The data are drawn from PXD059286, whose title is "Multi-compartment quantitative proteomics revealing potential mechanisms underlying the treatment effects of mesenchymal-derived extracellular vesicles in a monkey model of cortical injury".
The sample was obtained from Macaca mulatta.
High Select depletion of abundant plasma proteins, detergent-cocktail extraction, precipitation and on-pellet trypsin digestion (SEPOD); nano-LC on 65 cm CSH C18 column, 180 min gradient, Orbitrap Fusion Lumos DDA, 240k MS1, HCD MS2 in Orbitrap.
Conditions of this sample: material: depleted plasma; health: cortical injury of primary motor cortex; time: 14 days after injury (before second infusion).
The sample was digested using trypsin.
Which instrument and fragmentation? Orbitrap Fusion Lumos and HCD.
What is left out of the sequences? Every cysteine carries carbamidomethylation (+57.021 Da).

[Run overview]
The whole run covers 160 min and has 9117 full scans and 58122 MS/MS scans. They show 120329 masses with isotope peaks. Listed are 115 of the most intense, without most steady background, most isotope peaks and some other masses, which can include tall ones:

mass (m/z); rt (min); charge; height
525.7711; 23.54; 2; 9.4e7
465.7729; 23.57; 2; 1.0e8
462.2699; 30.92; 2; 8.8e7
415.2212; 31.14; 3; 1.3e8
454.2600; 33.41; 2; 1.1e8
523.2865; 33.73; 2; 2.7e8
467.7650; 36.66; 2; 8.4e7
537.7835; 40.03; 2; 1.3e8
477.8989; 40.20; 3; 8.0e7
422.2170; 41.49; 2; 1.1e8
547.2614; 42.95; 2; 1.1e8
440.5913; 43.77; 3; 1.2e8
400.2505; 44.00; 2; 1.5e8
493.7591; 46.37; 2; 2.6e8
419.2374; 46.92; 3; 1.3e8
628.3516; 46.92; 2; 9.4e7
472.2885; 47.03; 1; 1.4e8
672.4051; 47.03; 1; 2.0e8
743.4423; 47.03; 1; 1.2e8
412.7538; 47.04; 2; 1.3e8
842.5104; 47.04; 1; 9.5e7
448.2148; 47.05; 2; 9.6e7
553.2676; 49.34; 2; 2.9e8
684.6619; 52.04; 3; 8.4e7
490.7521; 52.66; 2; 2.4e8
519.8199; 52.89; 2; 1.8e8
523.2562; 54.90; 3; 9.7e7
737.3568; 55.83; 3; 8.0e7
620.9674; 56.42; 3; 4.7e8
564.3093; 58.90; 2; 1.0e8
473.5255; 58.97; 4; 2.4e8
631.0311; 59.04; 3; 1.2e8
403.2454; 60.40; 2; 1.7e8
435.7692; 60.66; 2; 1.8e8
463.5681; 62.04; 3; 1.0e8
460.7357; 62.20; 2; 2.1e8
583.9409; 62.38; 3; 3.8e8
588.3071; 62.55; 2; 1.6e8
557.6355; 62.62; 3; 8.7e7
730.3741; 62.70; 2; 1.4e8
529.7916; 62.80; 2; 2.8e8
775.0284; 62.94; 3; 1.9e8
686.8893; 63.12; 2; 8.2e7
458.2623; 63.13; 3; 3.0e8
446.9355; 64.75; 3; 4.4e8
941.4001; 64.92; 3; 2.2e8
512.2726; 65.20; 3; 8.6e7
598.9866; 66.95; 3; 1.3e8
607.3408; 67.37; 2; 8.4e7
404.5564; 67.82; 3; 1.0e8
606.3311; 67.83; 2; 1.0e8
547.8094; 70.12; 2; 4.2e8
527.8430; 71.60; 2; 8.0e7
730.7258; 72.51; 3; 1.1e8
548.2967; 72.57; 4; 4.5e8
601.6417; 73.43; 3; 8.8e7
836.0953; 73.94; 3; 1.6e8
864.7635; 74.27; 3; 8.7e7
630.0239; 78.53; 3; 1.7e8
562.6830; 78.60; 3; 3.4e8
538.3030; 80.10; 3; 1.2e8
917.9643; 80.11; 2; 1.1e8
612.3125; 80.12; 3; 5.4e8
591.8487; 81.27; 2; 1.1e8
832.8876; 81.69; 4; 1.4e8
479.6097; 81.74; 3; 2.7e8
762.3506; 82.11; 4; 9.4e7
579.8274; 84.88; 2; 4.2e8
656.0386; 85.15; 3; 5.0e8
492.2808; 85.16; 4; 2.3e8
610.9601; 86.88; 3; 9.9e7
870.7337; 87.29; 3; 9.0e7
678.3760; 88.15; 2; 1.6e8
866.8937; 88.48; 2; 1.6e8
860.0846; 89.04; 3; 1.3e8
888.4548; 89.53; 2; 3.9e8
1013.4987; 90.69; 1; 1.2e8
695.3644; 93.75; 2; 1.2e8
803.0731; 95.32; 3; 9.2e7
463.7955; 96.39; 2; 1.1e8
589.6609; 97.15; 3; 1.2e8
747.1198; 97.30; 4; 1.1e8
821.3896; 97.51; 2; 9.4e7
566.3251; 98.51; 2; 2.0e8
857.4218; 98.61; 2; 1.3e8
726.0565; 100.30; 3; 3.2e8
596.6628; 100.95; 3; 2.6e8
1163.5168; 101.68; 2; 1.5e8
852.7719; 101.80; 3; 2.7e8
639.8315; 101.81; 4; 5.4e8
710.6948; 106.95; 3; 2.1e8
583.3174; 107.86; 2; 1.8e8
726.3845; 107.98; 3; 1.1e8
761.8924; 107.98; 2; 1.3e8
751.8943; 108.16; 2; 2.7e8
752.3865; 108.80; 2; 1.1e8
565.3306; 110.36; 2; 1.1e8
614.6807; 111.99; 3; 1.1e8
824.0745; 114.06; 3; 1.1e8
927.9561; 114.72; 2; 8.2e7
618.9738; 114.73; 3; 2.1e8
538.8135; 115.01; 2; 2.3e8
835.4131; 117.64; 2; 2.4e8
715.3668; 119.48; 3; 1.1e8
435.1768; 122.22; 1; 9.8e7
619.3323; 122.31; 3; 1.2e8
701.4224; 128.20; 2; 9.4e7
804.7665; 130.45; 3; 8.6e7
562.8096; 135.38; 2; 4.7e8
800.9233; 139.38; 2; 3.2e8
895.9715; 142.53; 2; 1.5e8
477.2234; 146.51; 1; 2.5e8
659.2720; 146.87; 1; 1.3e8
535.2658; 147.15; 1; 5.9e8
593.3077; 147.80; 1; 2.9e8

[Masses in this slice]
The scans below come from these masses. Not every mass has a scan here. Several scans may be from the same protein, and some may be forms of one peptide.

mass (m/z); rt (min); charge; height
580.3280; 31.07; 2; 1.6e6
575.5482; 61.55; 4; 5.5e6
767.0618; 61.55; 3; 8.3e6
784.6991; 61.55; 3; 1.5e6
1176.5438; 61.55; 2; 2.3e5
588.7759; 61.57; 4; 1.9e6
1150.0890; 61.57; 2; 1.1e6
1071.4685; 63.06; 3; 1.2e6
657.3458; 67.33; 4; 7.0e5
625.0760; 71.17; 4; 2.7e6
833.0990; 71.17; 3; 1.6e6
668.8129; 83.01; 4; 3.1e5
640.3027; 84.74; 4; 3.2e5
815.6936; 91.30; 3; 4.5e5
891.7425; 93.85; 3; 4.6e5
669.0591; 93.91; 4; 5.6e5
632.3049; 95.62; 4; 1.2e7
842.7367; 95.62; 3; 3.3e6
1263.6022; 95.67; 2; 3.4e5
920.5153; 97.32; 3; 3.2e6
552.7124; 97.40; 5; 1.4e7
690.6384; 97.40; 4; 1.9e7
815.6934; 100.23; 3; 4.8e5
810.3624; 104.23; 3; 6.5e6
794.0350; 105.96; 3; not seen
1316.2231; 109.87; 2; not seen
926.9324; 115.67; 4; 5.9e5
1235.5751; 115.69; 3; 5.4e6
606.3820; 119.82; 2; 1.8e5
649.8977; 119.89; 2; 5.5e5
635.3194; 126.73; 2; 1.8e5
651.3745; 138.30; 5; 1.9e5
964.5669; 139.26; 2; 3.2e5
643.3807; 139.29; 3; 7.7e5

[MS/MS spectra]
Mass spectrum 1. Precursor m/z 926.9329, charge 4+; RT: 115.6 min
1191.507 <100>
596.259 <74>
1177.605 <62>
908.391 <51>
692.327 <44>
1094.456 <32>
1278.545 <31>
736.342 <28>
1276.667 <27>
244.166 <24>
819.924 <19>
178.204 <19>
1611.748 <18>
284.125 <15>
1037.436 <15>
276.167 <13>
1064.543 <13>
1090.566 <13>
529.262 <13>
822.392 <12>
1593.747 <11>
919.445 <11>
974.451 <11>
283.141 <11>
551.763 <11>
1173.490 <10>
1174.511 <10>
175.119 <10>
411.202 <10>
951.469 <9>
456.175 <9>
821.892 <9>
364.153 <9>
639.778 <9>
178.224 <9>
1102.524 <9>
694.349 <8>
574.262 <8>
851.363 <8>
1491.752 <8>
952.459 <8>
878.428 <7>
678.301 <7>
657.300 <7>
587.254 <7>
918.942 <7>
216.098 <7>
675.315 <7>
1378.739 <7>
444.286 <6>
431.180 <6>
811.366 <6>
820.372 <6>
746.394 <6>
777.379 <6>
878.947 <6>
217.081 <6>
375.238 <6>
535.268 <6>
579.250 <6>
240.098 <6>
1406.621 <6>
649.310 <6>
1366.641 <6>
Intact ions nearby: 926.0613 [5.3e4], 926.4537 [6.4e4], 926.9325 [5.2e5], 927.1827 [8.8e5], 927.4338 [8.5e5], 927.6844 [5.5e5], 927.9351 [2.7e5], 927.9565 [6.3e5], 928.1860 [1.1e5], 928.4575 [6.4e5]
Likeliest peptide: ADDKVYPGQQYTYLLLATEEQSPGEGDSNCVTR
Confidence: very strong, 99%
Alternatives: -
From: Ceruloplasmin (CP, A0A1D5QT32)
What each peak is: 175.12 -> y1, 216.10 -> internal QS, 276.17 -> y2, 283.14 -> internal PGQ, 284.13 -> internal PGE, 375.24 -> y3, 411.20 -> internal PGQQ, 431.18 -> internal ATEE, 456.18 -> internal PGEGD, 529.26 -> b5, 535.27 -> y4, 551.76 -> b10++, 574.26 -> internal PGQQY, 587.25 -> y11-H2O++, 596.26 -> y11++, 639.78 -> y12++, 649.31 -> y5, 675.32 -> b12-NH3++, 692.33 -> b6, 736.34 -> y6, 821.89 -> b14++, 822.39 -> b14++ isotope, 851.36 -> y7, 878.43 -> b15++, 908.39 -> y8, 974.45 -> b9, 1037.44 -> y9, 1094.46 -> y10, 1102.52 -> b10, 1173.49 -> y11-H2O, 1191.51 -> y11, 1278.55 -> y12, 1366.64 -> b12

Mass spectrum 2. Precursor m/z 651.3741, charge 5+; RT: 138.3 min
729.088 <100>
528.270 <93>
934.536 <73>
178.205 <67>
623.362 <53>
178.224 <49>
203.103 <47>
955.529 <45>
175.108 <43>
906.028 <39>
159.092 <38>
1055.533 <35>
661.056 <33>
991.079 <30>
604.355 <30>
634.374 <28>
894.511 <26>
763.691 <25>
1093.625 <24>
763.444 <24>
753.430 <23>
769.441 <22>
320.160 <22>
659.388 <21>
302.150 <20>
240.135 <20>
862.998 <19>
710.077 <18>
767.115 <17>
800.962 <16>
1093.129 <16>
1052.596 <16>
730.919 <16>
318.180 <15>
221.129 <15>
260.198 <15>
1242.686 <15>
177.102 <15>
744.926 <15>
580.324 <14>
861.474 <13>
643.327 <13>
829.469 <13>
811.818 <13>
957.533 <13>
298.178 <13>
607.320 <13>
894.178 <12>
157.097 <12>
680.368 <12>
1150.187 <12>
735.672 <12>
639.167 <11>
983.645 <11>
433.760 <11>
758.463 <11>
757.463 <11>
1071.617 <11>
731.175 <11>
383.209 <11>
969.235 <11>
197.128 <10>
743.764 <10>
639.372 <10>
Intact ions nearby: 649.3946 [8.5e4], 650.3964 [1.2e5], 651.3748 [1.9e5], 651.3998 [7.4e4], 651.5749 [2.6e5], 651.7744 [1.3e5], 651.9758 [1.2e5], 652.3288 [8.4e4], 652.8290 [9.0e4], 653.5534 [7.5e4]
Likeliest peptide: TTIEKPVWLGFLGPIIKAETGDKVYVHLK
Confidence: very strong, 99%
Alternatives: -
From: Ceruloplasmin (CP, A0A1D5QT32)
What each peak is: 159.09 -> W immonium, 175.11 -> a2, 197.13 -> internal PV, 203.10 -> b2, 260.20 -> y2, 298.18 -> b3-H2O, 318.18 -> internal LGF, 383.21 -> internal PVW, 580.32 -> y10++, 604.36 -> y16+++, 623.36 -> y17+++, 659.39 -> y5, 661.06 -> y18+++, 680.37 -> y12++, 710.08 -> y19+++, 729.09 -> y20+++, 758.46 -> y6, 769.44 -> b7, 800.96 -> y14++, 894.18 -> y24+++, 894.51 -> y24+++ isotope, 906.03 -> y16++, 934.54 -> y17++, 955.53 -> b8, 991.08 -> y18++, 1093.13 -> y20++, 1093.63 -> y20++ isotope

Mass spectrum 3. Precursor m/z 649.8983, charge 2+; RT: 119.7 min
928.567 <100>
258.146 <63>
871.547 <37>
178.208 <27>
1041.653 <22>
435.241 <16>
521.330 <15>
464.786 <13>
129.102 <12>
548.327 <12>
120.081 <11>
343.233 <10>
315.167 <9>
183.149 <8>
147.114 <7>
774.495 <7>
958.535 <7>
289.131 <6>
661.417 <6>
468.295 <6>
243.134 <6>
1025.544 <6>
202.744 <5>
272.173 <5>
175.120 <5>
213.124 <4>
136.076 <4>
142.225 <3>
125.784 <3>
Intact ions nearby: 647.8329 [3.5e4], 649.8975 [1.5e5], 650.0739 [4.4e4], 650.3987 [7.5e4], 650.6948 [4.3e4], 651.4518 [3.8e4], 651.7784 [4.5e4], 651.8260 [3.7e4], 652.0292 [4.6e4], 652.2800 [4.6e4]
Likeliest peptide: SGLIGPLIICKK
Confidence: weak, 50%
Alternatives: SGLIGPLLICKK - weak, 50%
The sequence fits with Ile and with Leu.
From: Ceruloplasmin (CP, A0A1D5QT32)
What each peak is (first sequence): 129.10 -> y1-H2O, 147.11 -> y1, 258.15 -> b3, 435.24 -> y3, 464.79 -> y8++, 521.33 -> y9++, 548.33 -> y4, 774.50 -> y6, 871.55 -> y7, 928.57 -> y8, 1041.65 -> y9

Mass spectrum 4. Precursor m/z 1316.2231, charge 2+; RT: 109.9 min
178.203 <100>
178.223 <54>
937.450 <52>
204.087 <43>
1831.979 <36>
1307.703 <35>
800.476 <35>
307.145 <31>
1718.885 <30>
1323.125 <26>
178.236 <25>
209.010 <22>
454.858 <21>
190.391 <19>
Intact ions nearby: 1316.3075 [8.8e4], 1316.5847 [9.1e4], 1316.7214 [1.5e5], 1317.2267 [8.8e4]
Likeliest peptide: IYHSHIDAPKDIASGLIGPLIICK
Confidence: weak, 60%
Alternatives: -
From: Ceruloplasmin (CP, A0A1D5QT32), if the peptide is right
What each peak is: 307.15 -> y2, 800.48 -> y7, 937.45 -> b8, 1307.70 -> parent-NH3++, 1718.89 -> b16, 1831.98 -> b17

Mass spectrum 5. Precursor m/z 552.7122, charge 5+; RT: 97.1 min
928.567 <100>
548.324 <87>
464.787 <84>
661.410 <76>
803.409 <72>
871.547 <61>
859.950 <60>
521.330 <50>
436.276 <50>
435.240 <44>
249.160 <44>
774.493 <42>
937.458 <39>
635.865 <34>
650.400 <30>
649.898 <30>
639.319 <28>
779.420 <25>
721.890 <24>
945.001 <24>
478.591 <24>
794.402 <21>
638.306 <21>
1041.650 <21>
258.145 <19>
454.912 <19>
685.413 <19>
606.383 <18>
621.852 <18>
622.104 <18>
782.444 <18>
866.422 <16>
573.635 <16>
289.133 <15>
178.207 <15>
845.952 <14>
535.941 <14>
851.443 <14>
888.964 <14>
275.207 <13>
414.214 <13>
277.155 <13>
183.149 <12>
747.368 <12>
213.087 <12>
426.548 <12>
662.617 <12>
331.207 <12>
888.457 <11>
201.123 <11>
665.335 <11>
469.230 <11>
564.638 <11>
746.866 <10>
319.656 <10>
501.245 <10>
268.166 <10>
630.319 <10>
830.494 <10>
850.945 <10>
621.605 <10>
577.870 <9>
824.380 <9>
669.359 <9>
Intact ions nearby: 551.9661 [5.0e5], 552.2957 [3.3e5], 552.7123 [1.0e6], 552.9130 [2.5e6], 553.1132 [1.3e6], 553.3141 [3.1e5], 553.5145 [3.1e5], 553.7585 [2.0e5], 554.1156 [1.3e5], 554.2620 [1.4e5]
Likeliest peptide: IYHSHIDAPKDIASGLIGPLIICKK
Confidence: very strong, 99%
Alternatives: -
From: Ceruloplasmin (CP, A0A1D5QT32)
What each peak is: 249.16 -> a2, 258.15 -> internal SGL, 268.17 -> internal IGP, 275.21 -> y2, 277.16 -> b2, 289.13 -> internal CK, 319.66 -> b5++, 331.21 -> y5++, 414.21 -> b3, 426.55 -> b11+++, 435.24 -> y3, 436.28 -> y7++, 464.79 -> y8++, 469.23 -> b8++, 501.25 -> b4, 521.33 -> y9++, 535.94 -> b15+++, 548.32 -> y4, 573.64 -> b16+++, 577.87 -> y10++, 606.38 -> y11++, 630.32 -> b11-H2O++, 638.31 -> b5, 639.32 -> b11++, 649.90 -> y12++, 650.40 -> y12++ isotope, 661.41 -> y5, 685.41 -> y13++, 774.49 -> y6, 794.40 -> b15-H2O++, 803.41 -> b15++, 850.95 -> b16-H2O++, 851.44 -> b16-NH3++, 859.95 -> b16++, 866.42 -> b7, 871.55 -> y7, 928.57 -> y8, 937.46 -> b8, 945.00 -> b18++, 1041.65 -> y9

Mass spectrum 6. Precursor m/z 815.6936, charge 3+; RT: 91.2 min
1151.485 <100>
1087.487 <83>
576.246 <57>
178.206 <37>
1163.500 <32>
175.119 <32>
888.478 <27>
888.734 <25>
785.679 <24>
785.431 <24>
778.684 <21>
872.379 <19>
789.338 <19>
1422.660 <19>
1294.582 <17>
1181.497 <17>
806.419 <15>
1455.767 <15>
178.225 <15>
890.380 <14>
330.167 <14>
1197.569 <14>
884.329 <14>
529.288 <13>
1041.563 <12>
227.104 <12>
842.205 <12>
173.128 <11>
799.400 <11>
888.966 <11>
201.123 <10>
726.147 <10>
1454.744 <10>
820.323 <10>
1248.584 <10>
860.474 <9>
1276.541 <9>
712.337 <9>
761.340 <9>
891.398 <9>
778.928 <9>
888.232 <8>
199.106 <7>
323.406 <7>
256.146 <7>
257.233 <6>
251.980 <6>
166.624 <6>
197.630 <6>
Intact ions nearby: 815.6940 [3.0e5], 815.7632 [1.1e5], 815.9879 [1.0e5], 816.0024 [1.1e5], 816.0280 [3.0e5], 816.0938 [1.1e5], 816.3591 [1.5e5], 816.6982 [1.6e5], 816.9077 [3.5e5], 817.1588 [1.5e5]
Likeliest peptide: MHSVNGYTFGSLPGLSM[Oxidation]CAEDR
Confidence: strong, 90%
Alternatives: -
From: Ceruloplasmin (CP, A0A1D5QT32)
What each peak is: 175.12 -> y1, 576.25 -> y10++, 761.34 -> a7, 789.34 -> b7, 820.32 -> y7-CH4SO, 872.38 -> b8-H2O, 884.33 -> y7, 890.38 -> b8, 1087.49 -> y10-CH4SO, 1151.49 -> y10, 1163.50 -> b11-H2O, 1181.50 -> b11, 1294.58 -> b12

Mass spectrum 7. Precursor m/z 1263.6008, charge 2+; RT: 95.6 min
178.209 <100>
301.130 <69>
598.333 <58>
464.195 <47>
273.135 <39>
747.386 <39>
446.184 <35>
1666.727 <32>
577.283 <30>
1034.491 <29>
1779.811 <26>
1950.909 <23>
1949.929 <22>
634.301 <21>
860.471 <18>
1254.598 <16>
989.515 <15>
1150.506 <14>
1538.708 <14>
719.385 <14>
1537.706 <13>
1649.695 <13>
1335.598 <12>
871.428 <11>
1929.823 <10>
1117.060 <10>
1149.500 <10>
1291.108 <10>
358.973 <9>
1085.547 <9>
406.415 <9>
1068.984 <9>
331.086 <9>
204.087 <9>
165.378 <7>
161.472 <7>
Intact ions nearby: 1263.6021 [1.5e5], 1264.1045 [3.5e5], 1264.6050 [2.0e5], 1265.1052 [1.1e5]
Likeliest peptide: HYYIGIIETTWDYASDHGEKK
Confidence: very strong, 99%
Alternatives: -
From: Ceruloplasmin (CP, A0A1D5QT32)
What each peak is: 273.14 -> a2, 301.13 -> b2, 446.18 -> b3-H2O, 464.20 -> b3, 577.28 -> b4, 598.33 -> y5, 634.30 -> b5, 719.39 -> a6, 747.39 -> b6, 860.47 -> b7, 871.43 -> y8, 989.52 -> b8, 1034.49 -> y9, 1254.60 -> parent-H2O++, 1335.60 -> y11, 1537.71 -> y13, 1538.71 -> y13 isotope, 1649.70 -> y14-NH3, 1666.73 -> y14, 1779.81 -> y15, 1949.93 -> y17

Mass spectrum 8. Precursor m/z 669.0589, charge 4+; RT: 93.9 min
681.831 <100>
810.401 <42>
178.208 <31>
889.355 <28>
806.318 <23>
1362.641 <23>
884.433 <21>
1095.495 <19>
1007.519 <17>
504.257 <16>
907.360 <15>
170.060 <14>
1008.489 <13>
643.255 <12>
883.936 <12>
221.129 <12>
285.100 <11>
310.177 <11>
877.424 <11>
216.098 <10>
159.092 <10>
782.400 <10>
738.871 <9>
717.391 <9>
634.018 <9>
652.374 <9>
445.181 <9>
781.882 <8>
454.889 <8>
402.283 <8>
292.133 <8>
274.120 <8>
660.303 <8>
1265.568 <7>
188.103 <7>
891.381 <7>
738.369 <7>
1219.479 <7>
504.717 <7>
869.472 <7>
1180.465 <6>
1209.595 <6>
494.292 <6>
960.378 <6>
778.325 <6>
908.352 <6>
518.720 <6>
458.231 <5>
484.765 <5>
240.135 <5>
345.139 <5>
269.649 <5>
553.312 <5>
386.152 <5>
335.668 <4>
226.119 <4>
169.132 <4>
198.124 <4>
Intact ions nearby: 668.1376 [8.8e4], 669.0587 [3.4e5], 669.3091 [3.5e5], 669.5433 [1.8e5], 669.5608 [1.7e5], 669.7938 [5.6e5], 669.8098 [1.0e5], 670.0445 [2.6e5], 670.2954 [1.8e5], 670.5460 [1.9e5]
Likeliest peptide: M[Oxidation]HSVN[Deamidated]GYTFGSLPGLSMCAEDRVK
Confidence: strong, 90%
Alternatives: -
From: Ceruloplasmin (CP, A0A1D5QT32)
What each peak is: 285.10 -> b2, 402.28 -> y3, 445.18 -> b8-H2O++, 454.89 -> y12+++, 518.72 -> b9-H2O++, 643.26 -> b6, 681.83 -> y12++, 717.39 -> y6, 738.37 -> y13++, 738.87 -> y13++ isotope, 778.33 -> a7, 781.88 -> y14++, 806.32 -> b7, 810.40 -> y15++, 877.42 -> y7, 883.94 -> y16++, 884.43 -> y16++ isotope, 889.36 -> b8-H2O, 907.36 -> b8, 1095.50 -> y9, 1180.47 -> b11-H2O, 1362.64 -> y12

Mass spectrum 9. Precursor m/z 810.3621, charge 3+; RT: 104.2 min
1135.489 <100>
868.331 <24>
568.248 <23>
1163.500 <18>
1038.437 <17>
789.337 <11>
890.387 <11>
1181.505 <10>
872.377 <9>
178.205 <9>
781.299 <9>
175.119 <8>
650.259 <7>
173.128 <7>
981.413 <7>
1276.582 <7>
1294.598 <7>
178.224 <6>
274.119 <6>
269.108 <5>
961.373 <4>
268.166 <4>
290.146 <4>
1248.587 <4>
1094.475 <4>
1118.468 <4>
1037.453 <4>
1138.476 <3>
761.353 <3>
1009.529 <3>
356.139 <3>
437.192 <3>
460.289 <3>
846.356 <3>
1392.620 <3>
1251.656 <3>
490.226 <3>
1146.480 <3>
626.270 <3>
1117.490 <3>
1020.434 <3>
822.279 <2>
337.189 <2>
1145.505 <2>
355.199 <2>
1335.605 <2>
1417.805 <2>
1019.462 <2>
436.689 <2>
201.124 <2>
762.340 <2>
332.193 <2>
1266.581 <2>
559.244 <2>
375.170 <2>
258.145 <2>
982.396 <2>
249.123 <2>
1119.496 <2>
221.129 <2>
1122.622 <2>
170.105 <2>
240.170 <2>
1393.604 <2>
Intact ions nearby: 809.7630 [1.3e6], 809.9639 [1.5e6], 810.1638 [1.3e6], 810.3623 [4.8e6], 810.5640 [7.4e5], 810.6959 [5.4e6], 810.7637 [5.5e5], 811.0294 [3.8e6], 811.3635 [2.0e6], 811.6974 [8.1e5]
Compared with scan 6, this peptide measures about 15.99 Da lighter. Shared peaks include scan 6's b7, b8, b11, b12 and y1. Moved by the same mass, divided by the ion's charge: that scan's y7 to 868.33, y10 to 1135.49, y10++ to 568.25.
Likeliest peptide: MHSVNGYTFGSLPGLSMCAEDR
Confidence: very strong, 99%
Alternatives: -
From: Ceruloplasmin (CP, A0A1D5QT32)
What each peak is: 173.13 -> internal SL-CO, 175.12 -> y1, 201.12 -> internal SL, 221.13 -> internal TF-CO, 249.12 -> internal TF, 258.15 -> internal GSL, 268.17 -> internal LPG, 269.11 -> b2, 290.15 -> y2, 355.20 -> internal GSLP, 356.14 -> b3, 436.69 -> b8-H2O++, 490.23 -> y4, 559.24 -> y10-H2O++, 568.25 -> y10++, 626.27 -> b6, 650.26 -> y5, 761.35 -> y14-H2O++, 781.30 -> y6, 789.34 -> b7, 868.33 -> y7, 872.38 -> b8-H2O, 890.39 -> b8, 981.41 -> y8, 1020.43 -> b9-NH3, 1037.45 -> b9, 1038.44 -> y9, 1094.48 -> b10, 1117.49 -> y10-H2O, 1118.47 -> y10-NH3, 1135.49 -> y10, 1163.50 -> b11-H2O, 1181.51 -> b11, 1276.58 -> b12-H2O, 1294.60 -> b12, 1335.61 -> y12, 1392.62 -> y13

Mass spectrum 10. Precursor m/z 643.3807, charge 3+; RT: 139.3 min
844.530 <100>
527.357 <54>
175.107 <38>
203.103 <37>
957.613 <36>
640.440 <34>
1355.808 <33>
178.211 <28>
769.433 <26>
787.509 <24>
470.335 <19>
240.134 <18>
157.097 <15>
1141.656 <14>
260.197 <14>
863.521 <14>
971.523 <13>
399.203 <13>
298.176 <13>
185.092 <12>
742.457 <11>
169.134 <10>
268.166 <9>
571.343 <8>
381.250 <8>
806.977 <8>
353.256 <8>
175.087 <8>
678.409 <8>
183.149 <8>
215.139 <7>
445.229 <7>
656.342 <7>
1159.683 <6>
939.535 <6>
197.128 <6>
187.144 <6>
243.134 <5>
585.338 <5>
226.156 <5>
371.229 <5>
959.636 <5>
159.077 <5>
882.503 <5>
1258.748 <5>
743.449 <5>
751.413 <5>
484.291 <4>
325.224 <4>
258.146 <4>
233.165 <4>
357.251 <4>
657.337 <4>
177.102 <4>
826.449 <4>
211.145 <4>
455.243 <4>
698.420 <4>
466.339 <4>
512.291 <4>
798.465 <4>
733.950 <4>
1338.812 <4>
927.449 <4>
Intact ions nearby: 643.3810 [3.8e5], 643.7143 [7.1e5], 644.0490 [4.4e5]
Likeliest peptide: TTIEKPVW[Oxidation]LGFLGPIIK
Confidence: strong, 90%
Alternatives: -
From: Ceruloplasmin (CP, A0A1D5QT32)
What each peak is: 169.13 -> internal PV-CO, 175.11 -> a2, 183.15 -> internal PI-CO, 185.09 -> b2-H2O, 187.14 -> y3++, 197.13 -> internal PV, 203.10 -> b2, 211.15 -> internal PI, 215.14 -> internal TI, 226.16 -> internal KP, 240.13 -> internal EK-H2O, 243.13 -> internal IE, 258.15 -> internal EK, 260.20 -> y2, 268.17 -> internal LGP, 298.18 -> b3-H2O, 325.22 -> internal KPV, 371.23 -> internal IEK, 381.25 -> internal LGPI, 399.20 -> internal PVW[Oxidation], 445.23 -> b4, 470.34 -> y4, 527.36 -> y5, 640.44 -> y6, 678.41 -> y12++, 733.95 -> y13-NH3++, 742.46 -> y13++, 787.51 -> y7, 798.47 -> y14-NH3++, 806.98 -> y14++, 826.45 -> b15-NH3++, 844.53 -> y8, 863.52 -> y15++, 882.50 -> b16-H2O++, 957.61 -> y9, 971.52 -> b8, 1159.68 -> y10, 1258.75 -> y11, 1355.81 -> y12

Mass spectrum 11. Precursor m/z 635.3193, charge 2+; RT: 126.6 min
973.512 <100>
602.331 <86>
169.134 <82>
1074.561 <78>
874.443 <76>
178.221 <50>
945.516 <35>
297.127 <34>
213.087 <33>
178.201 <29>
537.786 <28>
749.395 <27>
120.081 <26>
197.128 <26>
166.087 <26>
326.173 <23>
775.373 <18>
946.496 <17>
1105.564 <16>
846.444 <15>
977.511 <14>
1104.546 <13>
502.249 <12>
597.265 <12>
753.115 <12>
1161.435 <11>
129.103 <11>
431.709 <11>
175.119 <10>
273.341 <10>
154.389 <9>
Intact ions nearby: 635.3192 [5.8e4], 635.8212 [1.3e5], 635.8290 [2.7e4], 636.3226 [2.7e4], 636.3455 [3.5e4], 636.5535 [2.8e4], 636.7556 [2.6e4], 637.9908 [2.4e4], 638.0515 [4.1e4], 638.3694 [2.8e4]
Likeliest peptide: NIDREFVVMF
Confidence: moderate, 80%
Alternatives: -
From: Ceruloplasmin (CP, A0A1D5QT32), if the peptide is right
What each peak is: 120.08 -> F immonium, 166.09 -> y1, 297.13 -> y2, 775.37 -> b6, 846.44 -> a7, 874.44 -> b7, 945.52 -> a8, 973.51 -> b8, 1104.55 -> b9

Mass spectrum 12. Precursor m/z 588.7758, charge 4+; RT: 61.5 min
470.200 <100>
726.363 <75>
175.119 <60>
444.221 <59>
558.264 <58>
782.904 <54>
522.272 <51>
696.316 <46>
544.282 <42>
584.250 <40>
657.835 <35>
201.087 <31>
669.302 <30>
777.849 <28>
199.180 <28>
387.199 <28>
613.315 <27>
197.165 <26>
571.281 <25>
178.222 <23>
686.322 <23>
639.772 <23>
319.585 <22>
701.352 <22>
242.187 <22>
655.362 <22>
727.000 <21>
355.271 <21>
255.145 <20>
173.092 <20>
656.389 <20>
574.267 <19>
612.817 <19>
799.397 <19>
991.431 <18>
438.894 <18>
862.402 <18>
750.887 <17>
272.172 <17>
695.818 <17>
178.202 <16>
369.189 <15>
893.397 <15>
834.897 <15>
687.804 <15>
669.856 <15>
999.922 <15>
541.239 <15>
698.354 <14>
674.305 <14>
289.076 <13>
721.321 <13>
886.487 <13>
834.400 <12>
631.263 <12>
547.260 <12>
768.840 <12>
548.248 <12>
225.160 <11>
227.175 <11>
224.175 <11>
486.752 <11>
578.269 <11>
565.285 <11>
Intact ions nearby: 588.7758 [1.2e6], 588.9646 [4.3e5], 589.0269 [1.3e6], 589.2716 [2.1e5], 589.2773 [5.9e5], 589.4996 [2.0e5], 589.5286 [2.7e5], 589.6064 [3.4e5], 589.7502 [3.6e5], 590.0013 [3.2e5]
Likeliest peptide: KLISVDTEHSNIYLQNGPDR plus an iron(III) ion in place of three protons (+52.911 Da), site not determined
Confidence: strong, 90%
Alternatives: -
From: Ceruloplasmin (CP, A0A1D5QT32)
What each peak is: 175.12 -> y1, 224.18 -> b2-H2O, 225.16 -> b2-NH3, 242.19 -> b2, 355.27 -> b3, 369.19 -> y3-H2O, 387.20 -> y3, 444.22 -> y4, 470.20 -> b8++, 541.24 -> y5-NH3, 558.26 -> y5, 669.30 -> y6-NH3, 686.32 -> y6, 695.82 -> b12++

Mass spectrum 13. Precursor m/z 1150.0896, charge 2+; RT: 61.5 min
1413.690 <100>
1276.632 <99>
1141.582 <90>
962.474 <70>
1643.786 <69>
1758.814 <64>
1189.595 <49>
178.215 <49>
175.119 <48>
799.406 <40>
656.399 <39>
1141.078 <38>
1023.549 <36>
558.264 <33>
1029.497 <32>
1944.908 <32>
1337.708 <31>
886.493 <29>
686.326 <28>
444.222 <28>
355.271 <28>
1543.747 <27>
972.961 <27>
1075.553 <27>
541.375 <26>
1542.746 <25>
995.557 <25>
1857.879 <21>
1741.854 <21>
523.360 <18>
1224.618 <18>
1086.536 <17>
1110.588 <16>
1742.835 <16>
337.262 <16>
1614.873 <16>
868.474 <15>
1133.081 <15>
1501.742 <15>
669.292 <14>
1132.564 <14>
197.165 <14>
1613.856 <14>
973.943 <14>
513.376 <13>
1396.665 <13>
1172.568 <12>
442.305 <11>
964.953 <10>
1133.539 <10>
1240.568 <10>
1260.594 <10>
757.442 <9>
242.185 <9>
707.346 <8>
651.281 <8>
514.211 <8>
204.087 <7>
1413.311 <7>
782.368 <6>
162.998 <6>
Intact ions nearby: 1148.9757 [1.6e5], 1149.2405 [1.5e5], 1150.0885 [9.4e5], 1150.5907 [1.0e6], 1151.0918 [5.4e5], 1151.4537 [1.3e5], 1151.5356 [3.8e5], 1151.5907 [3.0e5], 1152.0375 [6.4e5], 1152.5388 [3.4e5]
Against scan 12, the neutral mass is about 52.91 Da lighter. Shared peaks include scan 12's b2, b3, y1, y4, y5 and y6.
Likeliest peptide: KLISVDTEHSNIYLQNGPDR
Confidence: very strong, 99%
Alternatives: -
From: Ceruloplasmin (CP, A0A1D5QT32)
What each peak is: 175.12 -> y1, 242.19 -> b2, 337.26 -> b3-H2O, 355.27 -> b3, 442.31 -> b4, 444.22 -> y4, 513.38 -> a5, 523.36 -> b5-H2O, 541.38 -> b5, 558.26 -> y5, 656.40 -> b6, 669.29 -> y6-NH3, 686.33 -> y6, 707.35 -> y12++, 757.44 -> b7, 782.37 -> y7-NH3, 799.41 -> y7, 868.47 -> b8-H2O, 886.49 -> b8, 962.47 -> y8, 972.96 -> y17++, 995.56 -> a9, 1023.55 -> b9, 1029.50 -> y18++, 1075.55 -> y9, 1110.59 -> b10, 1141.08 -> parent-H2O++, 1141.58 -> parent-NH3++, 1172.57 -> y10-NH3, 1189.60 -> y10, 1224.62 -> b11, 1276.63 -> y11, 1337.71 -> b12, 1396.67 -> y12-NH3, 1413.69 -> y12, 1542.75 -> y13, 1543.75 -> y13 isotope, 1613.86 -> b14, 1614.87 -> b14 isotope, 1643.79 -> y14, 1758.81 -> y15, 1857.88 -> y16, 1944.91 -> y17

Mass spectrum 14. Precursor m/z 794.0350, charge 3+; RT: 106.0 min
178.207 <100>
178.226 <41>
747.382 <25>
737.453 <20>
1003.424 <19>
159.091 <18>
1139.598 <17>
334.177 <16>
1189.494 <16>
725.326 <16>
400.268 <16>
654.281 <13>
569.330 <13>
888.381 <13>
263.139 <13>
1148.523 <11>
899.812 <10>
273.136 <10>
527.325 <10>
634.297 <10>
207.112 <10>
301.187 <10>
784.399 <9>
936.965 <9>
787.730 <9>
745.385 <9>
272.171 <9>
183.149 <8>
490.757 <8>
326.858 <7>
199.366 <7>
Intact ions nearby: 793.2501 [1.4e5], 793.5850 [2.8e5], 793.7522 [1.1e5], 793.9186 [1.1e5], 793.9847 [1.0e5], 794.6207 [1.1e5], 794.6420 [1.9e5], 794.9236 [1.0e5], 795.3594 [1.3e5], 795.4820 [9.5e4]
Likeliest peptide: HYYIGIIETTWDYASD[Dehydrated]HGEK
Confidence: very weak, 20%
Alternatives: HYYIGIIETTWDYAS[Dehydrated]DHGEK - very weak, 15%; HYYIGIIETTWDYASDHGE[Dehydrated]K - very weak, 5%
These differ only in where the modification sits.
From: Ceruloplasmin (CP, A0A1D5QT32), if the peptide is right
What each peak is (first sequence): 159.09 -> W immonium, 273.14 -> a2, 334.18 -> internal YIG, 634.30 -> b5, 654.28 -> y6, 725.33 -> y7, 747.38 -> b6, 888.38 -> y8, 1003.42 -> y9, 1189.49 -> y10

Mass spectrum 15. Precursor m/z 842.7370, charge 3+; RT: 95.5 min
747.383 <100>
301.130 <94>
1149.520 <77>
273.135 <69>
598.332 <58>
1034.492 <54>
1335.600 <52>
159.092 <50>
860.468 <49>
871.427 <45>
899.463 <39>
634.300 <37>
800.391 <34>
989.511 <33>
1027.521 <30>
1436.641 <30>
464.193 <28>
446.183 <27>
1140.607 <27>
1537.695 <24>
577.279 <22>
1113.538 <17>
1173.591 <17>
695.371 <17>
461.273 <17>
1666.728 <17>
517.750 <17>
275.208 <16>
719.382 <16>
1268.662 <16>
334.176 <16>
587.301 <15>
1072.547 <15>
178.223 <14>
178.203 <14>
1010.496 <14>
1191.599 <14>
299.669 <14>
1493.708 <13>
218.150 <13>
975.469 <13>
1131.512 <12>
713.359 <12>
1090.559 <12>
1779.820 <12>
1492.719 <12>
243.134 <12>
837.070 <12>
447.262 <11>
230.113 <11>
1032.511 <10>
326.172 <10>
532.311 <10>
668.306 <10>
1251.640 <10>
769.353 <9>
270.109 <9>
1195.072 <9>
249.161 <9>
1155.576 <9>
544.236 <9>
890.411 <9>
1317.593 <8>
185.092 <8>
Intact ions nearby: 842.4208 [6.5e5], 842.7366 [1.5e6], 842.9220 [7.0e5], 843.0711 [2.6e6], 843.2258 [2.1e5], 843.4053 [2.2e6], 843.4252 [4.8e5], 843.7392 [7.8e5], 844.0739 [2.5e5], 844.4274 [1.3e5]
The same neutral mass as scan 7, at another charge and at about the same time. Shared peaks include scan 7's b8, y5, y8, y9, y11, y13, y14 and y15.
Likeliest peptide: HYYIGIIETTWDYASDHGEKK
Confidence: very strong, 99%
Alternatives: -
From: Ceruloplasmin (CP, A0A1D5QT32)
What each peak is: 159.09 -> W immonium, 243.13 -> internal IE, 273.14 -> a2, 275.21 -> y2, 299.67 -> y5++, 301.13 -> b2, 334.18 -> internal YIG, 446.18 -> b3-H2O, 447.26 -> internal YIGI, 461.27 -> y4, 464.19 -> b3, 517.75 -> y9++, 577.28 -> b4, 587.30 -> b10-H2O++, 598.33 -> y5, 634.30 -> b5, 668.31 -> y11++, 713.36 -> y6, 747.38 -> b6, 769.35 -> y13++, 800.39 -> y7, 860.47 -> b7, 871.43 -> y8, 890.41 -> y15++, 975.47 -> y17++, 989.51 -> b8, 1034.49 -> y9, 1072.55 -> b9-H2O, 1090.56 -> b9, 1113.54 -> y19++, 1131.51 -> y10-H2O, 1149.52 -> y10, 1173.59 -> b10-H2O, 1191.60 -> b10, 1195.07 -> y20++, 1317.59 -> y11-H2O, 1335.60 -> y11, 1436.64 -> y12, 1492.72 -> b12, 1537.70 -> y13, 1666.73 -> y14, 1779.82 -> y15

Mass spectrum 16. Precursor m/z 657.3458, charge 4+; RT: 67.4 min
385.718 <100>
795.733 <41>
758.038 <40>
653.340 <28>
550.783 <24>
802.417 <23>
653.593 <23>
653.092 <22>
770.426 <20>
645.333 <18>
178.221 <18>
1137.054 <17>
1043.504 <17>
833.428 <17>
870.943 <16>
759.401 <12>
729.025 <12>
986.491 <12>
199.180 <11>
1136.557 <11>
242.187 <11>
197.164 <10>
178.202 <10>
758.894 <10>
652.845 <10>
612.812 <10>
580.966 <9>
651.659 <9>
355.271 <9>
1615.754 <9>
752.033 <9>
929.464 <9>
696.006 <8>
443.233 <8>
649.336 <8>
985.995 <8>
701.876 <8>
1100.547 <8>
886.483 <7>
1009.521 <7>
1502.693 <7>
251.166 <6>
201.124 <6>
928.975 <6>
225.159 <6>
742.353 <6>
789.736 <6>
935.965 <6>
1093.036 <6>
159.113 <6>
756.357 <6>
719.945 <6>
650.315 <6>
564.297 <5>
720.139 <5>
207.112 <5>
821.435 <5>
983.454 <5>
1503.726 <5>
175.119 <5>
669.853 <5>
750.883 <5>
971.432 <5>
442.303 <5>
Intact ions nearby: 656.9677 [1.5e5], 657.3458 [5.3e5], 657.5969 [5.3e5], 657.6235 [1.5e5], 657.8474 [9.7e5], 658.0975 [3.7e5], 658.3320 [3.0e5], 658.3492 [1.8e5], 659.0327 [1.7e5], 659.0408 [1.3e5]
Compared with scan 13, this peptide measures about 327.19 Da heavier. Shared peaks include that scan's b2, b3, b4, b8 and y1. Moved by the same mass, divided by the ion's charge: scan 13's y12++ to 870.94 (y15++ here), y17++ to 1136.56 (y20++ here).
Likeliest peptide: KLISVDTEHSNIYLQN[Deamidated]GPDRIGR
Confidence: very strong, 99%
Alternatives: -
From: Ceruloplasmin (CP, A0A1D5QT32)
What each peak is: 175.12 -> y1, 201.12 -> internal IS, 225.16 -> b2-NH3, 242.19 -> b2, 251.17 -> y4++, 355.27 -> b3, 385.72 -> y7++, 442.30 -> b4, 443.23 -> y8++, 580.97 -> y15+++, 612.81 -> b11++, 645.33 -> y11++, 652.85 -> parent-H2O++++, 653.09 -> parent-NH3++++, 653.34 -> parent-NH3++++ isotope, 653.59 -> parent-NH3++++ 2nd isotope, 696.01 -> y18+++, 701.88 -> y12++, 729.03 -> y19+++, 750.88 -> b13++, 758.04 -> y20+++, 758.89 -> y13++, 759.40 -> y13++ isotope, 770.43 -> y7, 795.73 -> y21+++, 802.42 -> y14++, 833.43 -> y22+++, 870.94 -> y15++, 886.48 -> b8, 928.98 -> b16++, 986.00 -> y17++, 986.49 -> y17++ isotope, 1043.50 -> y18++, 1093.04 -> y19++, 1136.56 -> y20++, 1137.05 -> y20++ isotope

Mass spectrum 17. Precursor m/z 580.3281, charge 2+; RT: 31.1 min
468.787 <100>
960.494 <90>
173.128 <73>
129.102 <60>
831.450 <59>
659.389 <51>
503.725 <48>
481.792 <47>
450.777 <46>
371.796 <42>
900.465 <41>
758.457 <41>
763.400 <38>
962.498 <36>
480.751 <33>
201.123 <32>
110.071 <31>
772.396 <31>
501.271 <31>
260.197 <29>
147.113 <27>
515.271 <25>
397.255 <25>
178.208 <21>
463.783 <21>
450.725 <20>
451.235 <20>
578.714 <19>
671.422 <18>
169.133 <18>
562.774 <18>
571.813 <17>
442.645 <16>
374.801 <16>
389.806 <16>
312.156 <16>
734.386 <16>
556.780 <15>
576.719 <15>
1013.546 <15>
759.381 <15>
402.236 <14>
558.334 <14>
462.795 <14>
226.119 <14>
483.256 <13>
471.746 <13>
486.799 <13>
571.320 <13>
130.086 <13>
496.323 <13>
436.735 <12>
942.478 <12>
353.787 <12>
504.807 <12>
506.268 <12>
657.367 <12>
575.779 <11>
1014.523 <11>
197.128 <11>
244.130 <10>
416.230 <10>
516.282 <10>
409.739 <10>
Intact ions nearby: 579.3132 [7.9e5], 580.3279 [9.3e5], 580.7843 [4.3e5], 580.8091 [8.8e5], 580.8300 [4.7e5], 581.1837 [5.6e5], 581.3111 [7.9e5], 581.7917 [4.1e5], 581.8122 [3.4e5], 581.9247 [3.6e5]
Against scan 2, this peptide measures about 2093.19 Da lighter. Shared peaks include scan 2's y2, y5 and y6.
Likeliest peptide: TGDKVYVHLK
Confidence: very strong, 99%
Alternatives: -
From: Ceruloplasmin (CP, A0A1D5QT32)
What each peak is: 110.07 -> H immonium, 129.10 -> y1-H2O, 130.09 -> y1-NH3, 147.11 -> y1, 260.20 -> y2, 397.26 -> y3, 450.73 -> b8++, 483.26 -> b5-H2O, 496.32 -> y4, 501.27 -> b5, 571.32 -> parent-H2O++, 571.81 -> parent-NH3++, 659.39 -> y5, 758.46 -> y6, 763.40 -> b7, 900.47 -> b8, 1013.55 -> b9

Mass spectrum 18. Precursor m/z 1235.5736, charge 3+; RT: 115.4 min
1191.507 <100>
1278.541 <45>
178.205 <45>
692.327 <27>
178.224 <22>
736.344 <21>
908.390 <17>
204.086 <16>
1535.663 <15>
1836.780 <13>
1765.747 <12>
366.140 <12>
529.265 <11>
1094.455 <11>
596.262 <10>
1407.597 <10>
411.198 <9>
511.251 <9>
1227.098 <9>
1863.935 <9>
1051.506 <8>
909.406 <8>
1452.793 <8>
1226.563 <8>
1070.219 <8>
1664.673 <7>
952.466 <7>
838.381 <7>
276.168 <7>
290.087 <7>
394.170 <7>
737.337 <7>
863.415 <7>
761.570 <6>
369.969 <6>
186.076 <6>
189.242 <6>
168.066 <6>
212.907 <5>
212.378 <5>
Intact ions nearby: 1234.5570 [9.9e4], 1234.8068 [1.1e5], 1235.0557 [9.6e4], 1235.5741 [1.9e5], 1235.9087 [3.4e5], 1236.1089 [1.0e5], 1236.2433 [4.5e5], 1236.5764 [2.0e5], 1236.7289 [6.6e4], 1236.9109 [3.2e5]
Same neutral mass as scan 1, at another charge and at about the same time. The peaks in common include scan 1's b6, y2, y6, y8, y10, y11, y11++ and y12.
Likeliest peptide: ADDKVYPGQQYTYLLLATEEQSPGEGDSNCVTR
Confidence: strong, 90%
Alternatives: -
From: Ceruloplasmin (CP, A0A1D5QT32)
What each peak is: 276.17 -> y2, 411.20 -> internal PGQQ, 511.25 -> b5-H2O, 529.27 -> b5, 596.26 -> y11++, 692.33 -> b6, 736.34 -> y6, 908.39 -> y8, 1094.46 -> y10, 1191.51 -> y11, 1278.54 -> y12, 1535.66 -> y14, 1664.67 -> y15, 1765.75 -> y16, 1836.78 -> y17

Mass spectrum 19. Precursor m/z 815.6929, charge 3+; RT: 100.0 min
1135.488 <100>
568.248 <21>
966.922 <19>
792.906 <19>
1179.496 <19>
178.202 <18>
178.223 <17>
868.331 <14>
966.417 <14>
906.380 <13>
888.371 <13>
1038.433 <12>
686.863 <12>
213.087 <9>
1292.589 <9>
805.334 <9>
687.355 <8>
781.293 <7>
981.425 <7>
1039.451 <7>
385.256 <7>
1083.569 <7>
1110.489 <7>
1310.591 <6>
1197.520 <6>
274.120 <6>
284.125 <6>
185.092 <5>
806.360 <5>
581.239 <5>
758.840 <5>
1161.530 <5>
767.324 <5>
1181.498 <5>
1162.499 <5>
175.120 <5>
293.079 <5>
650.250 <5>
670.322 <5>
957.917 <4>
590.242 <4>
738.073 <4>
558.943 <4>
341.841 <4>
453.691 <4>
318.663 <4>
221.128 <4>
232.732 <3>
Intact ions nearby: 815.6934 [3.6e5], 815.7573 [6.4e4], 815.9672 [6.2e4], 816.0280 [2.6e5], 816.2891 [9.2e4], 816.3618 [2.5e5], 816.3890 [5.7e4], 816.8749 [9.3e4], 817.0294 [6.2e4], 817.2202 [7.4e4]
Relative to scan 9, the neutral mass is about 15.99 Da heavier. The peaks in common include scan 9's y1, y5, y6, y7, y8, y9, y10 and y10++. Shifted by that mass: that scan's b7 to 805.33, b8 to 906.38, b10 to 1110.49, b11 to 1197.52, b12 to 1310.59.
Likeliest peptide: M[Oxidation]HSVNGYTFGSLPGLSMCAEDR
Confidence: very strong, 99%
Alternatives: -
From: Ceruloplasmin (CP, A0A1D5QT32)
What each peak is: 175.12 -> y1, 284.13 -> b5-H2O++, 453.69 -> b8++, 568.25 -> y10++, 590.24 -> b11-H2O++, 650.25 -> y5, 781.29 -> y6, 805.33 -> b7, 868.33 -> y7, 888.37 -> b8-H2O, 906.38 -> b8, 981.43 -> y8, 1038.43 -> y9, 1110.49 -> b10, 1135.49 -> y10, 1179.50 -> b11-H2O, 1197.52 -> b11, 1292.59 -> b12-H2O, 1310.59 -> b12

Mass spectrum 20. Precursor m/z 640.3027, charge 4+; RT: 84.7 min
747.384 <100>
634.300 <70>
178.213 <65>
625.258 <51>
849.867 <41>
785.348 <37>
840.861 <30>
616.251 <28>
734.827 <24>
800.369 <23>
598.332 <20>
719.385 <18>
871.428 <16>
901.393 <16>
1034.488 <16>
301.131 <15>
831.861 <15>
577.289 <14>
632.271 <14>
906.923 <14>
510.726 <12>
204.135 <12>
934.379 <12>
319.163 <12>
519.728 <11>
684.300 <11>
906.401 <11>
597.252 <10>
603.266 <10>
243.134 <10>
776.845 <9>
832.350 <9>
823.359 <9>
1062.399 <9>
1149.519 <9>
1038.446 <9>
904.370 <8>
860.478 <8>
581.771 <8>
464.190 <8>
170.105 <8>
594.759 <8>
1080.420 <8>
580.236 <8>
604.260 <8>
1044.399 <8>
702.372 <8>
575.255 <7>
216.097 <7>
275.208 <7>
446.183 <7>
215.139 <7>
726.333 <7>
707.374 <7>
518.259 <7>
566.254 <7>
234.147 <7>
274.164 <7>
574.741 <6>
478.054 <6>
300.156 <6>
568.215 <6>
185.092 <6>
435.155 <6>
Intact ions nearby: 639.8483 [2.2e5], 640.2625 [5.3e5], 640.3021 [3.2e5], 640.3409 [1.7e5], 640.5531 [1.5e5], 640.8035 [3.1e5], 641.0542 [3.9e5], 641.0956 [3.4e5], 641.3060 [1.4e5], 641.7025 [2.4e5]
Compared with scan 15, this peptide measures about 31.99 Da heavier. Recurring here: that scan's b5, b6, b7, y2, y5, y8, y9 and y10. Shifted by that mass, divided by the ion's charge: that scan's y11++ to 684.30, y13++ to 785.35, y15++ to 906.40.
Likeliest peptide: HYYIGIIETTW[Dioxidation]DYASDHGEKK
Confidence: strong, 90%
Alternatives: -
From: Ceruloplasmin (CP, A0A1D5QT32)
What each peak is: 215.14 -> internal IE-CO, 243.13 -> internal IE, 275.21 -> y2, 301.13 -> b2, 435.16 -> internal TW[Dioxidation]D, 446.18 -> b3-H2O, 464.19 -> b3, 566.25 -> y10-H2O++, 575.26 -> y10++, 598.33 -> y5, 634.30 -> b5, 684.30 -> y11++, 719.39 -> a6, 734.83 -> y12++, 747.38 -> b6, 785.35 -> y13++, 840.86 -> y14-H2O++, 849.87 -> y14++, 860.48 -> b7, 871.43 -> y8, 906.40 -> y15++, 1034.49 -> y9, 1149.52 -> y10

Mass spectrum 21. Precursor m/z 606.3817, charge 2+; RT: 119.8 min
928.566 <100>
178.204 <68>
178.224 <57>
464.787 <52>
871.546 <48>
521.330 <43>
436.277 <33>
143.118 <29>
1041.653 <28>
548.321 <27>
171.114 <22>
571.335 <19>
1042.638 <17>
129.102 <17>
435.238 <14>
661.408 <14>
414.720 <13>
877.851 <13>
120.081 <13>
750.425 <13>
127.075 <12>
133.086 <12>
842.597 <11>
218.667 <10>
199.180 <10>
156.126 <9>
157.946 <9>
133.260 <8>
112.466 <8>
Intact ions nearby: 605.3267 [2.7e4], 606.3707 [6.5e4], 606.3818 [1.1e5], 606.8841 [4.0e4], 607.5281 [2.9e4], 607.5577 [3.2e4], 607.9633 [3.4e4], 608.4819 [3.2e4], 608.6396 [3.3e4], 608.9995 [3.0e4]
Likeliest peptide: GLIGPLIICKK
Confidence: weak, 50%
Alternatives: GLIGPLLICKK - weak, 50%
The sequence fits with Ile and with Leu.
From: Ceruloplasmin (CP, A0A1D5QT32)
What each peak is (first sequence): 129.10 -> y1-H2O, 143.12 -> a2, 171.11 -> b2, 435.24 -> y3, 436.28 -> y7++, 464.79 -> y8++, 521.33 -> y9++, 548.32 -> y4, 661.41 -> y5, 871.55 -> y7, 928.57 -> y8, 1041.65 -> y9

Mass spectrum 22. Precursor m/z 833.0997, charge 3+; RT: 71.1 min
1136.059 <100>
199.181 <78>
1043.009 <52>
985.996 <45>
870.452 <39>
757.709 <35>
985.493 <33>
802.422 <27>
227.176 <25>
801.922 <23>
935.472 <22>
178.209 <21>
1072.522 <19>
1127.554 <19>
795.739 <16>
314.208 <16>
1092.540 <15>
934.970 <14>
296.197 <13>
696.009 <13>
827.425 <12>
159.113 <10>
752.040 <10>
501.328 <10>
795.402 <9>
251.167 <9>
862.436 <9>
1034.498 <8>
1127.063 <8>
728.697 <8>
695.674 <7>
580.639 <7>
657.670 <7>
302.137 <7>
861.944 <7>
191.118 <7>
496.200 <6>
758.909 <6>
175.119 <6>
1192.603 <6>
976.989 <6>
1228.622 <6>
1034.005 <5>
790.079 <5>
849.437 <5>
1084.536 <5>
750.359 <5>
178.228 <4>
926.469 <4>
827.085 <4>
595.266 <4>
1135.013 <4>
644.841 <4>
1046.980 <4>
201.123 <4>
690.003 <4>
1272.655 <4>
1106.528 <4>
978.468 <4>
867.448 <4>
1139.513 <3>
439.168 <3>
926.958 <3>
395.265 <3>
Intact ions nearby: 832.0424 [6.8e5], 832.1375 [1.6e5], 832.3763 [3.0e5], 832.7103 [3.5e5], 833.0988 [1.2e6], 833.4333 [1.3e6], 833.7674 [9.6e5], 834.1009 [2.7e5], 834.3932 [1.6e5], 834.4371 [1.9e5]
Likeliest peptide: LISVDTEHSNIYLQNGPDRIGR
Confidence: very strong, 99%
Alternatives: -
From: Ceruloplasmin (CP, A0A1D5QT32)
What each peak is: 175.12 -> y1, 199.18 -> a2, 201.12 -> internal IS, 227.18 -> b2, 251.17 -> y4++, 296.20 -> b3-H2O, 302.14 -> internal SVD, 314.21 -> b3, 395.27 -> b4-H2O, 501.33 -> y4, 644.84 -> y11++, 728.70 -> y19+++, 757.71 -> y20+++, 795.40 -> y21+++, 795.74 -> y21+++ isotope, 801.92 -> y14++, 802.42 -> y14++ isotope, 827.43 -> parent-NH3+++, 861.94 -> y15-NH3++, 867.45 -> y8-NH3, 870.45 -> y15++, 934.97 -> y16++, 935.47 -> y16++ isotope, 976.99 -> y17-NH3++, 985.49 -> y17++, 986.00 -> y17++ isotope, 1034.01 -> y18-H2O++, 1034.50 -> y18-NH3++, 1043.01 -> y18++, 1092.54 -> y19++, 1127.06 -> y20-H2O++, 1127.55 -> y20-NH3++, 1136.06 -> y20++, 1192.60 -> y21++

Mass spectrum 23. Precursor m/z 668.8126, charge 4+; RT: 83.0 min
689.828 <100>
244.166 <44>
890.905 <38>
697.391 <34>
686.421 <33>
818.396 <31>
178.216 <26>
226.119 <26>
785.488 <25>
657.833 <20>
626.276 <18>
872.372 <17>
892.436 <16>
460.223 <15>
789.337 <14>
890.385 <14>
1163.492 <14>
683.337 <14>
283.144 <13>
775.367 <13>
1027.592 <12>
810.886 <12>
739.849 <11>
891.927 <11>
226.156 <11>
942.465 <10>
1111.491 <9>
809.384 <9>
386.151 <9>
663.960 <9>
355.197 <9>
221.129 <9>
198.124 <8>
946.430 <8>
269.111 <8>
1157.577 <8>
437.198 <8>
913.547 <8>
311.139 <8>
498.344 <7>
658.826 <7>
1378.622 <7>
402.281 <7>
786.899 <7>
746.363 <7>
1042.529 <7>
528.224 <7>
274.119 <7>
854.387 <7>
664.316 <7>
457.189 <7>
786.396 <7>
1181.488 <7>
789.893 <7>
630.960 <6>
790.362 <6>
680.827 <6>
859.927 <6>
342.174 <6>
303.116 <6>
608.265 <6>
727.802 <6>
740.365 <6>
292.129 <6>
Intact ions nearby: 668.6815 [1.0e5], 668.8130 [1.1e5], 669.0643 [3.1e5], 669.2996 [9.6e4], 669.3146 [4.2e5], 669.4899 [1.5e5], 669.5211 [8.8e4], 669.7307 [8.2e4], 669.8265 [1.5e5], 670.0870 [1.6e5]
Against scan 6, this peptide measures about 227.16 Da heavier. Shared peaks include scan 6's b7, b8 and b11. Moved by the same mass, divided by the ion's charge: that scan's y1 to 402.28 (y3 here), y7 to 1111.49 (y9 here), y10 to 1378.62 (y12 here), y10++ to 689.83 (y12++ here).
Likeliest peptide: MHSVNGYTFGSLPGLSM[Oxidation]CAEDRVK
Confidence: strong, 90%
Alternatives: -
From: Ceruloplasmin (CP, A0A1D5QT32)
What each peak is: 269.11 -> b2, 274.12 -> internal FGS-H2O, 292.13 -> internal FGS, 355.20 -> internal GSLP, 402.28 -> y3, 437.20 -> b4-H2O, 460.22 -> y12+++, 608.27 -> b6-H2O, 626.28 -> b6, 657.83 -> y12-CH4SO++, 664.32 -> parent-H2O++++, 680.83 -> y12-H2O++, 689.83 -> y12++, 746.36 -> y13++, 786.40 -> y15-CH4SO++, 786.90 -> y15-CH4SO++ isotope, 789.34 -> b7, 789.89 -> y14++, 809.38 -> y15-H2O++, 818.40 -> y15++, 859.93 -> y16-CH4SO++, 872.37 -> b8-H2O, 890.39 -> b8, 891.93 -> y16++, 892.44 -> y16++ isotope, 942.47 -> y17++, 1111.49 -> y9, 1163.49 -> b11-H2O, 1181.49 -> b11, 1378.62 -> y12
Looks chimeric with: FYNQVSTPLLR/2 at m/z 669.36, with 311.14 -> b2, 498.34 -> y4, 686.42 -> y6, 785.49 -> y7, 913.55 -> y8, 1027.59 -> y9

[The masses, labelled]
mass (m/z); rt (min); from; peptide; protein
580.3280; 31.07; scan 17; TGDKVYVHLK; Ceruloplasmin (A0A1D5QT32)
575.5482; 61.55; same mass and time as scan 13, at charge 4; KLISVDTEHSNIYLQNGPDR; Ceruloplasmin (A0A1D5QT32)
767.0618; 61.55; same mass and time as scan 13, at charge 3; KLISVDTEHSNIYLQNGPDR; Ceruloplasmin (A0A1D5QT32)
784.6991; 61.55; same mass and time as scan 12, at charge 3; KLISVDTEHSNIYLQNGPDR + an iron(III) ion in place of three protons (+52.911 Da) (site open); Ceruloplasmin (A0A1D5QT32)
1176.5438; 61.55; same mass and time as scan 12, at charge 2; KLISVDTEHSNIYLQNGPDR + an iron(III) ion in place of three protons (+52.911 Da) (site open); Ceruloplasmin (A0A1D5QT32)
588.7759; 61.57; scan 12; KLISVDTEHSNIYLQNGPDR with an iron(III) ion in place of three protons (+52.911 Da) (unlocalised); Ceruloplasmin (A0A1D5QT32)
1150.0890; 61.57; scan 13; KLISVDTEHSNIYLQNGPDR; Ceruloplasmin (A0A1D5QT32)
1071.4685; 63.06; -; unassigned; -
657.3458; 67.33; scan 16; KLISVDTEHSNIYLQN[Deamidated]GPDRIGR; Ceruloplasmin (A0A1D5QT32)
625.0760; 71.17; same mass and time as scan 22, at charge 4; LISVDTEHSNIYLQNGPDRIGR; Ceruloplasmin (A0A1D5QT32)
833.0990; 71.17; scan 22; LISVDTEHSNIYLQNGPDRIGR; Ceruloplasmin (A0A1D5QT32)
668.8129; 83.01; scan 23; MHSVNGYTFGSLPGLSM[Oxidation]CAEDRVK; Ceruloplasmin (A0A1D5QT32)
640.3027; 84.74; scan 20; HYYIGIIETTW[Dioxidation]DYASDHGEKK; Ceruloplasmin (A0A1D5QT32)
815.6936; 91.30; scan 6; MHSVNGYTFGSLPGLSM[Oxidation]CAEDR; Ceruloplasmin (A0A1D5QT32)
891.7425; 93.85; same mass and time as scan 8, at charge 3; M[Oxidation]HSVN[Deamidated]GYTFGSLPGLSMCAEDRVK; Ceruloplasmin (A0A1D5QT32)
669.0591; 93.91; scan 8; M[Oxidation]HSVN[Deamidated]GYTFGSLPGLSMCAEDRVK; Ceruloplasmin (A0A1D5QT32)
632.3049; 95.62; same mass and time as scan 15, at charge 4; HYYIGIIETTWDYASDHGEKK; Ceruloplasmin (A0A1D5QT32)
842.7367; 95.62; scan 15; HYYIGIIETTWDYASDHGEKK; Ceruloplasmin (A0A1D5QT32)
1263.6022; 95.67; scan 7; HYYIGIIETTWDYASDHGEKK; Ceruloplasmin (A0A1D5QT32)
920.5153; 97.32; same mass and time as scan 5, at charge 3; IYHSHIDAPKDIASGLIGPLIICKK; Ceruloplasmin (A0A1D5QT32)
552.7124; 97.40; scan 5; IYHSHIDAPKDIASGLIGPLIICKK; Ceruloplasmin (A0A1D5QT32)
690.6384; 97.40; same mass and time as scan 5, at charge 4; IYHSHIDAPKDIASGLIGPLIICKK; Ceruloplasmin (A0A1D5QT32)
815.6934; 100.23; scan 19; M[Oxidation]HSVNGYTFGSLPGLSMCAEDR; Ceruloplasmin (A0A1D5QT32)
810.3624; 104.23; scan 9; MHSVNGYTFGSLPGLSMCAEDR; Ceruloplasmin (A0A1D5QT32)
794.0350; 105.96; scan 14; HYYIGIIETTWDYASD[Dehydrated]HGEK (only a guess); Ceruloplasmin (A0A1D5QT32), if the peptide is right
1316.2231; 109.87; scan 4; IYHSHIDAPKDIASGLIGPLIICK (uncertain); Ceruloplasmin (A0A1D5QT32), if the peptide is right
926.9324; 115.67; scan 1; ADDKVYPGQQYTYLLLATEEQSPGEGDSNCVTR; Ceruloplasmin (A0A1D5QT32)
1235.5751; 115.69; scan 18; ADDKVYPGQQYTYLLLATEEQSPGEGDSNCVTR; Ceruloplasmin (A0A1D5QT32)
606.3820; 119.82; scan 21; GLIGPLIICKK (I or L uncertain); Ceruloplasmin (A0A1D5QT32)
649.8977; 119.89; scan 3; SGLIGPLIICKK (I or L uncertain); Ceruloplasmin (A0A1D5QT32)
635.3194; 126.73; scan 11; NIDREFVVMF (uncertain); Ceruloplasmin (A0A1D5QT32), if the peptide is right
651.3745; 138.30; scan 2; TTIEKPVWLGFLGPIIKAETGDKVYVHLK; Ceruloplasmin (A0A1D5QT32)
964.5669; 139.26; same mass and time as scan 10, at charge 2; TTIEKPVW[Oxidation]LGFLGPIIK; Ceruloplasmin (A0A1D5QT32)
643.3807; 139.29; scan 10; TTIEKPVW[Oxidation]LGFLGPIIK; Ceruloplasmin (A0A1D5QT32)

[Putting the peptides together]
- Scans 1, 2, 3, 5, 6, 7, 8, 9, 10, 12, 13, 15, 16, 17, 18, 19, 20, 21, 22 and 23: 13 peptides of Ceruloplasmin (CP, A0A1D5QT32). These scans cover residues 23-65, 82-110, 145-202 and 259-282 of its 1065 residues. Scans 4, 11 and 14 may belong here too.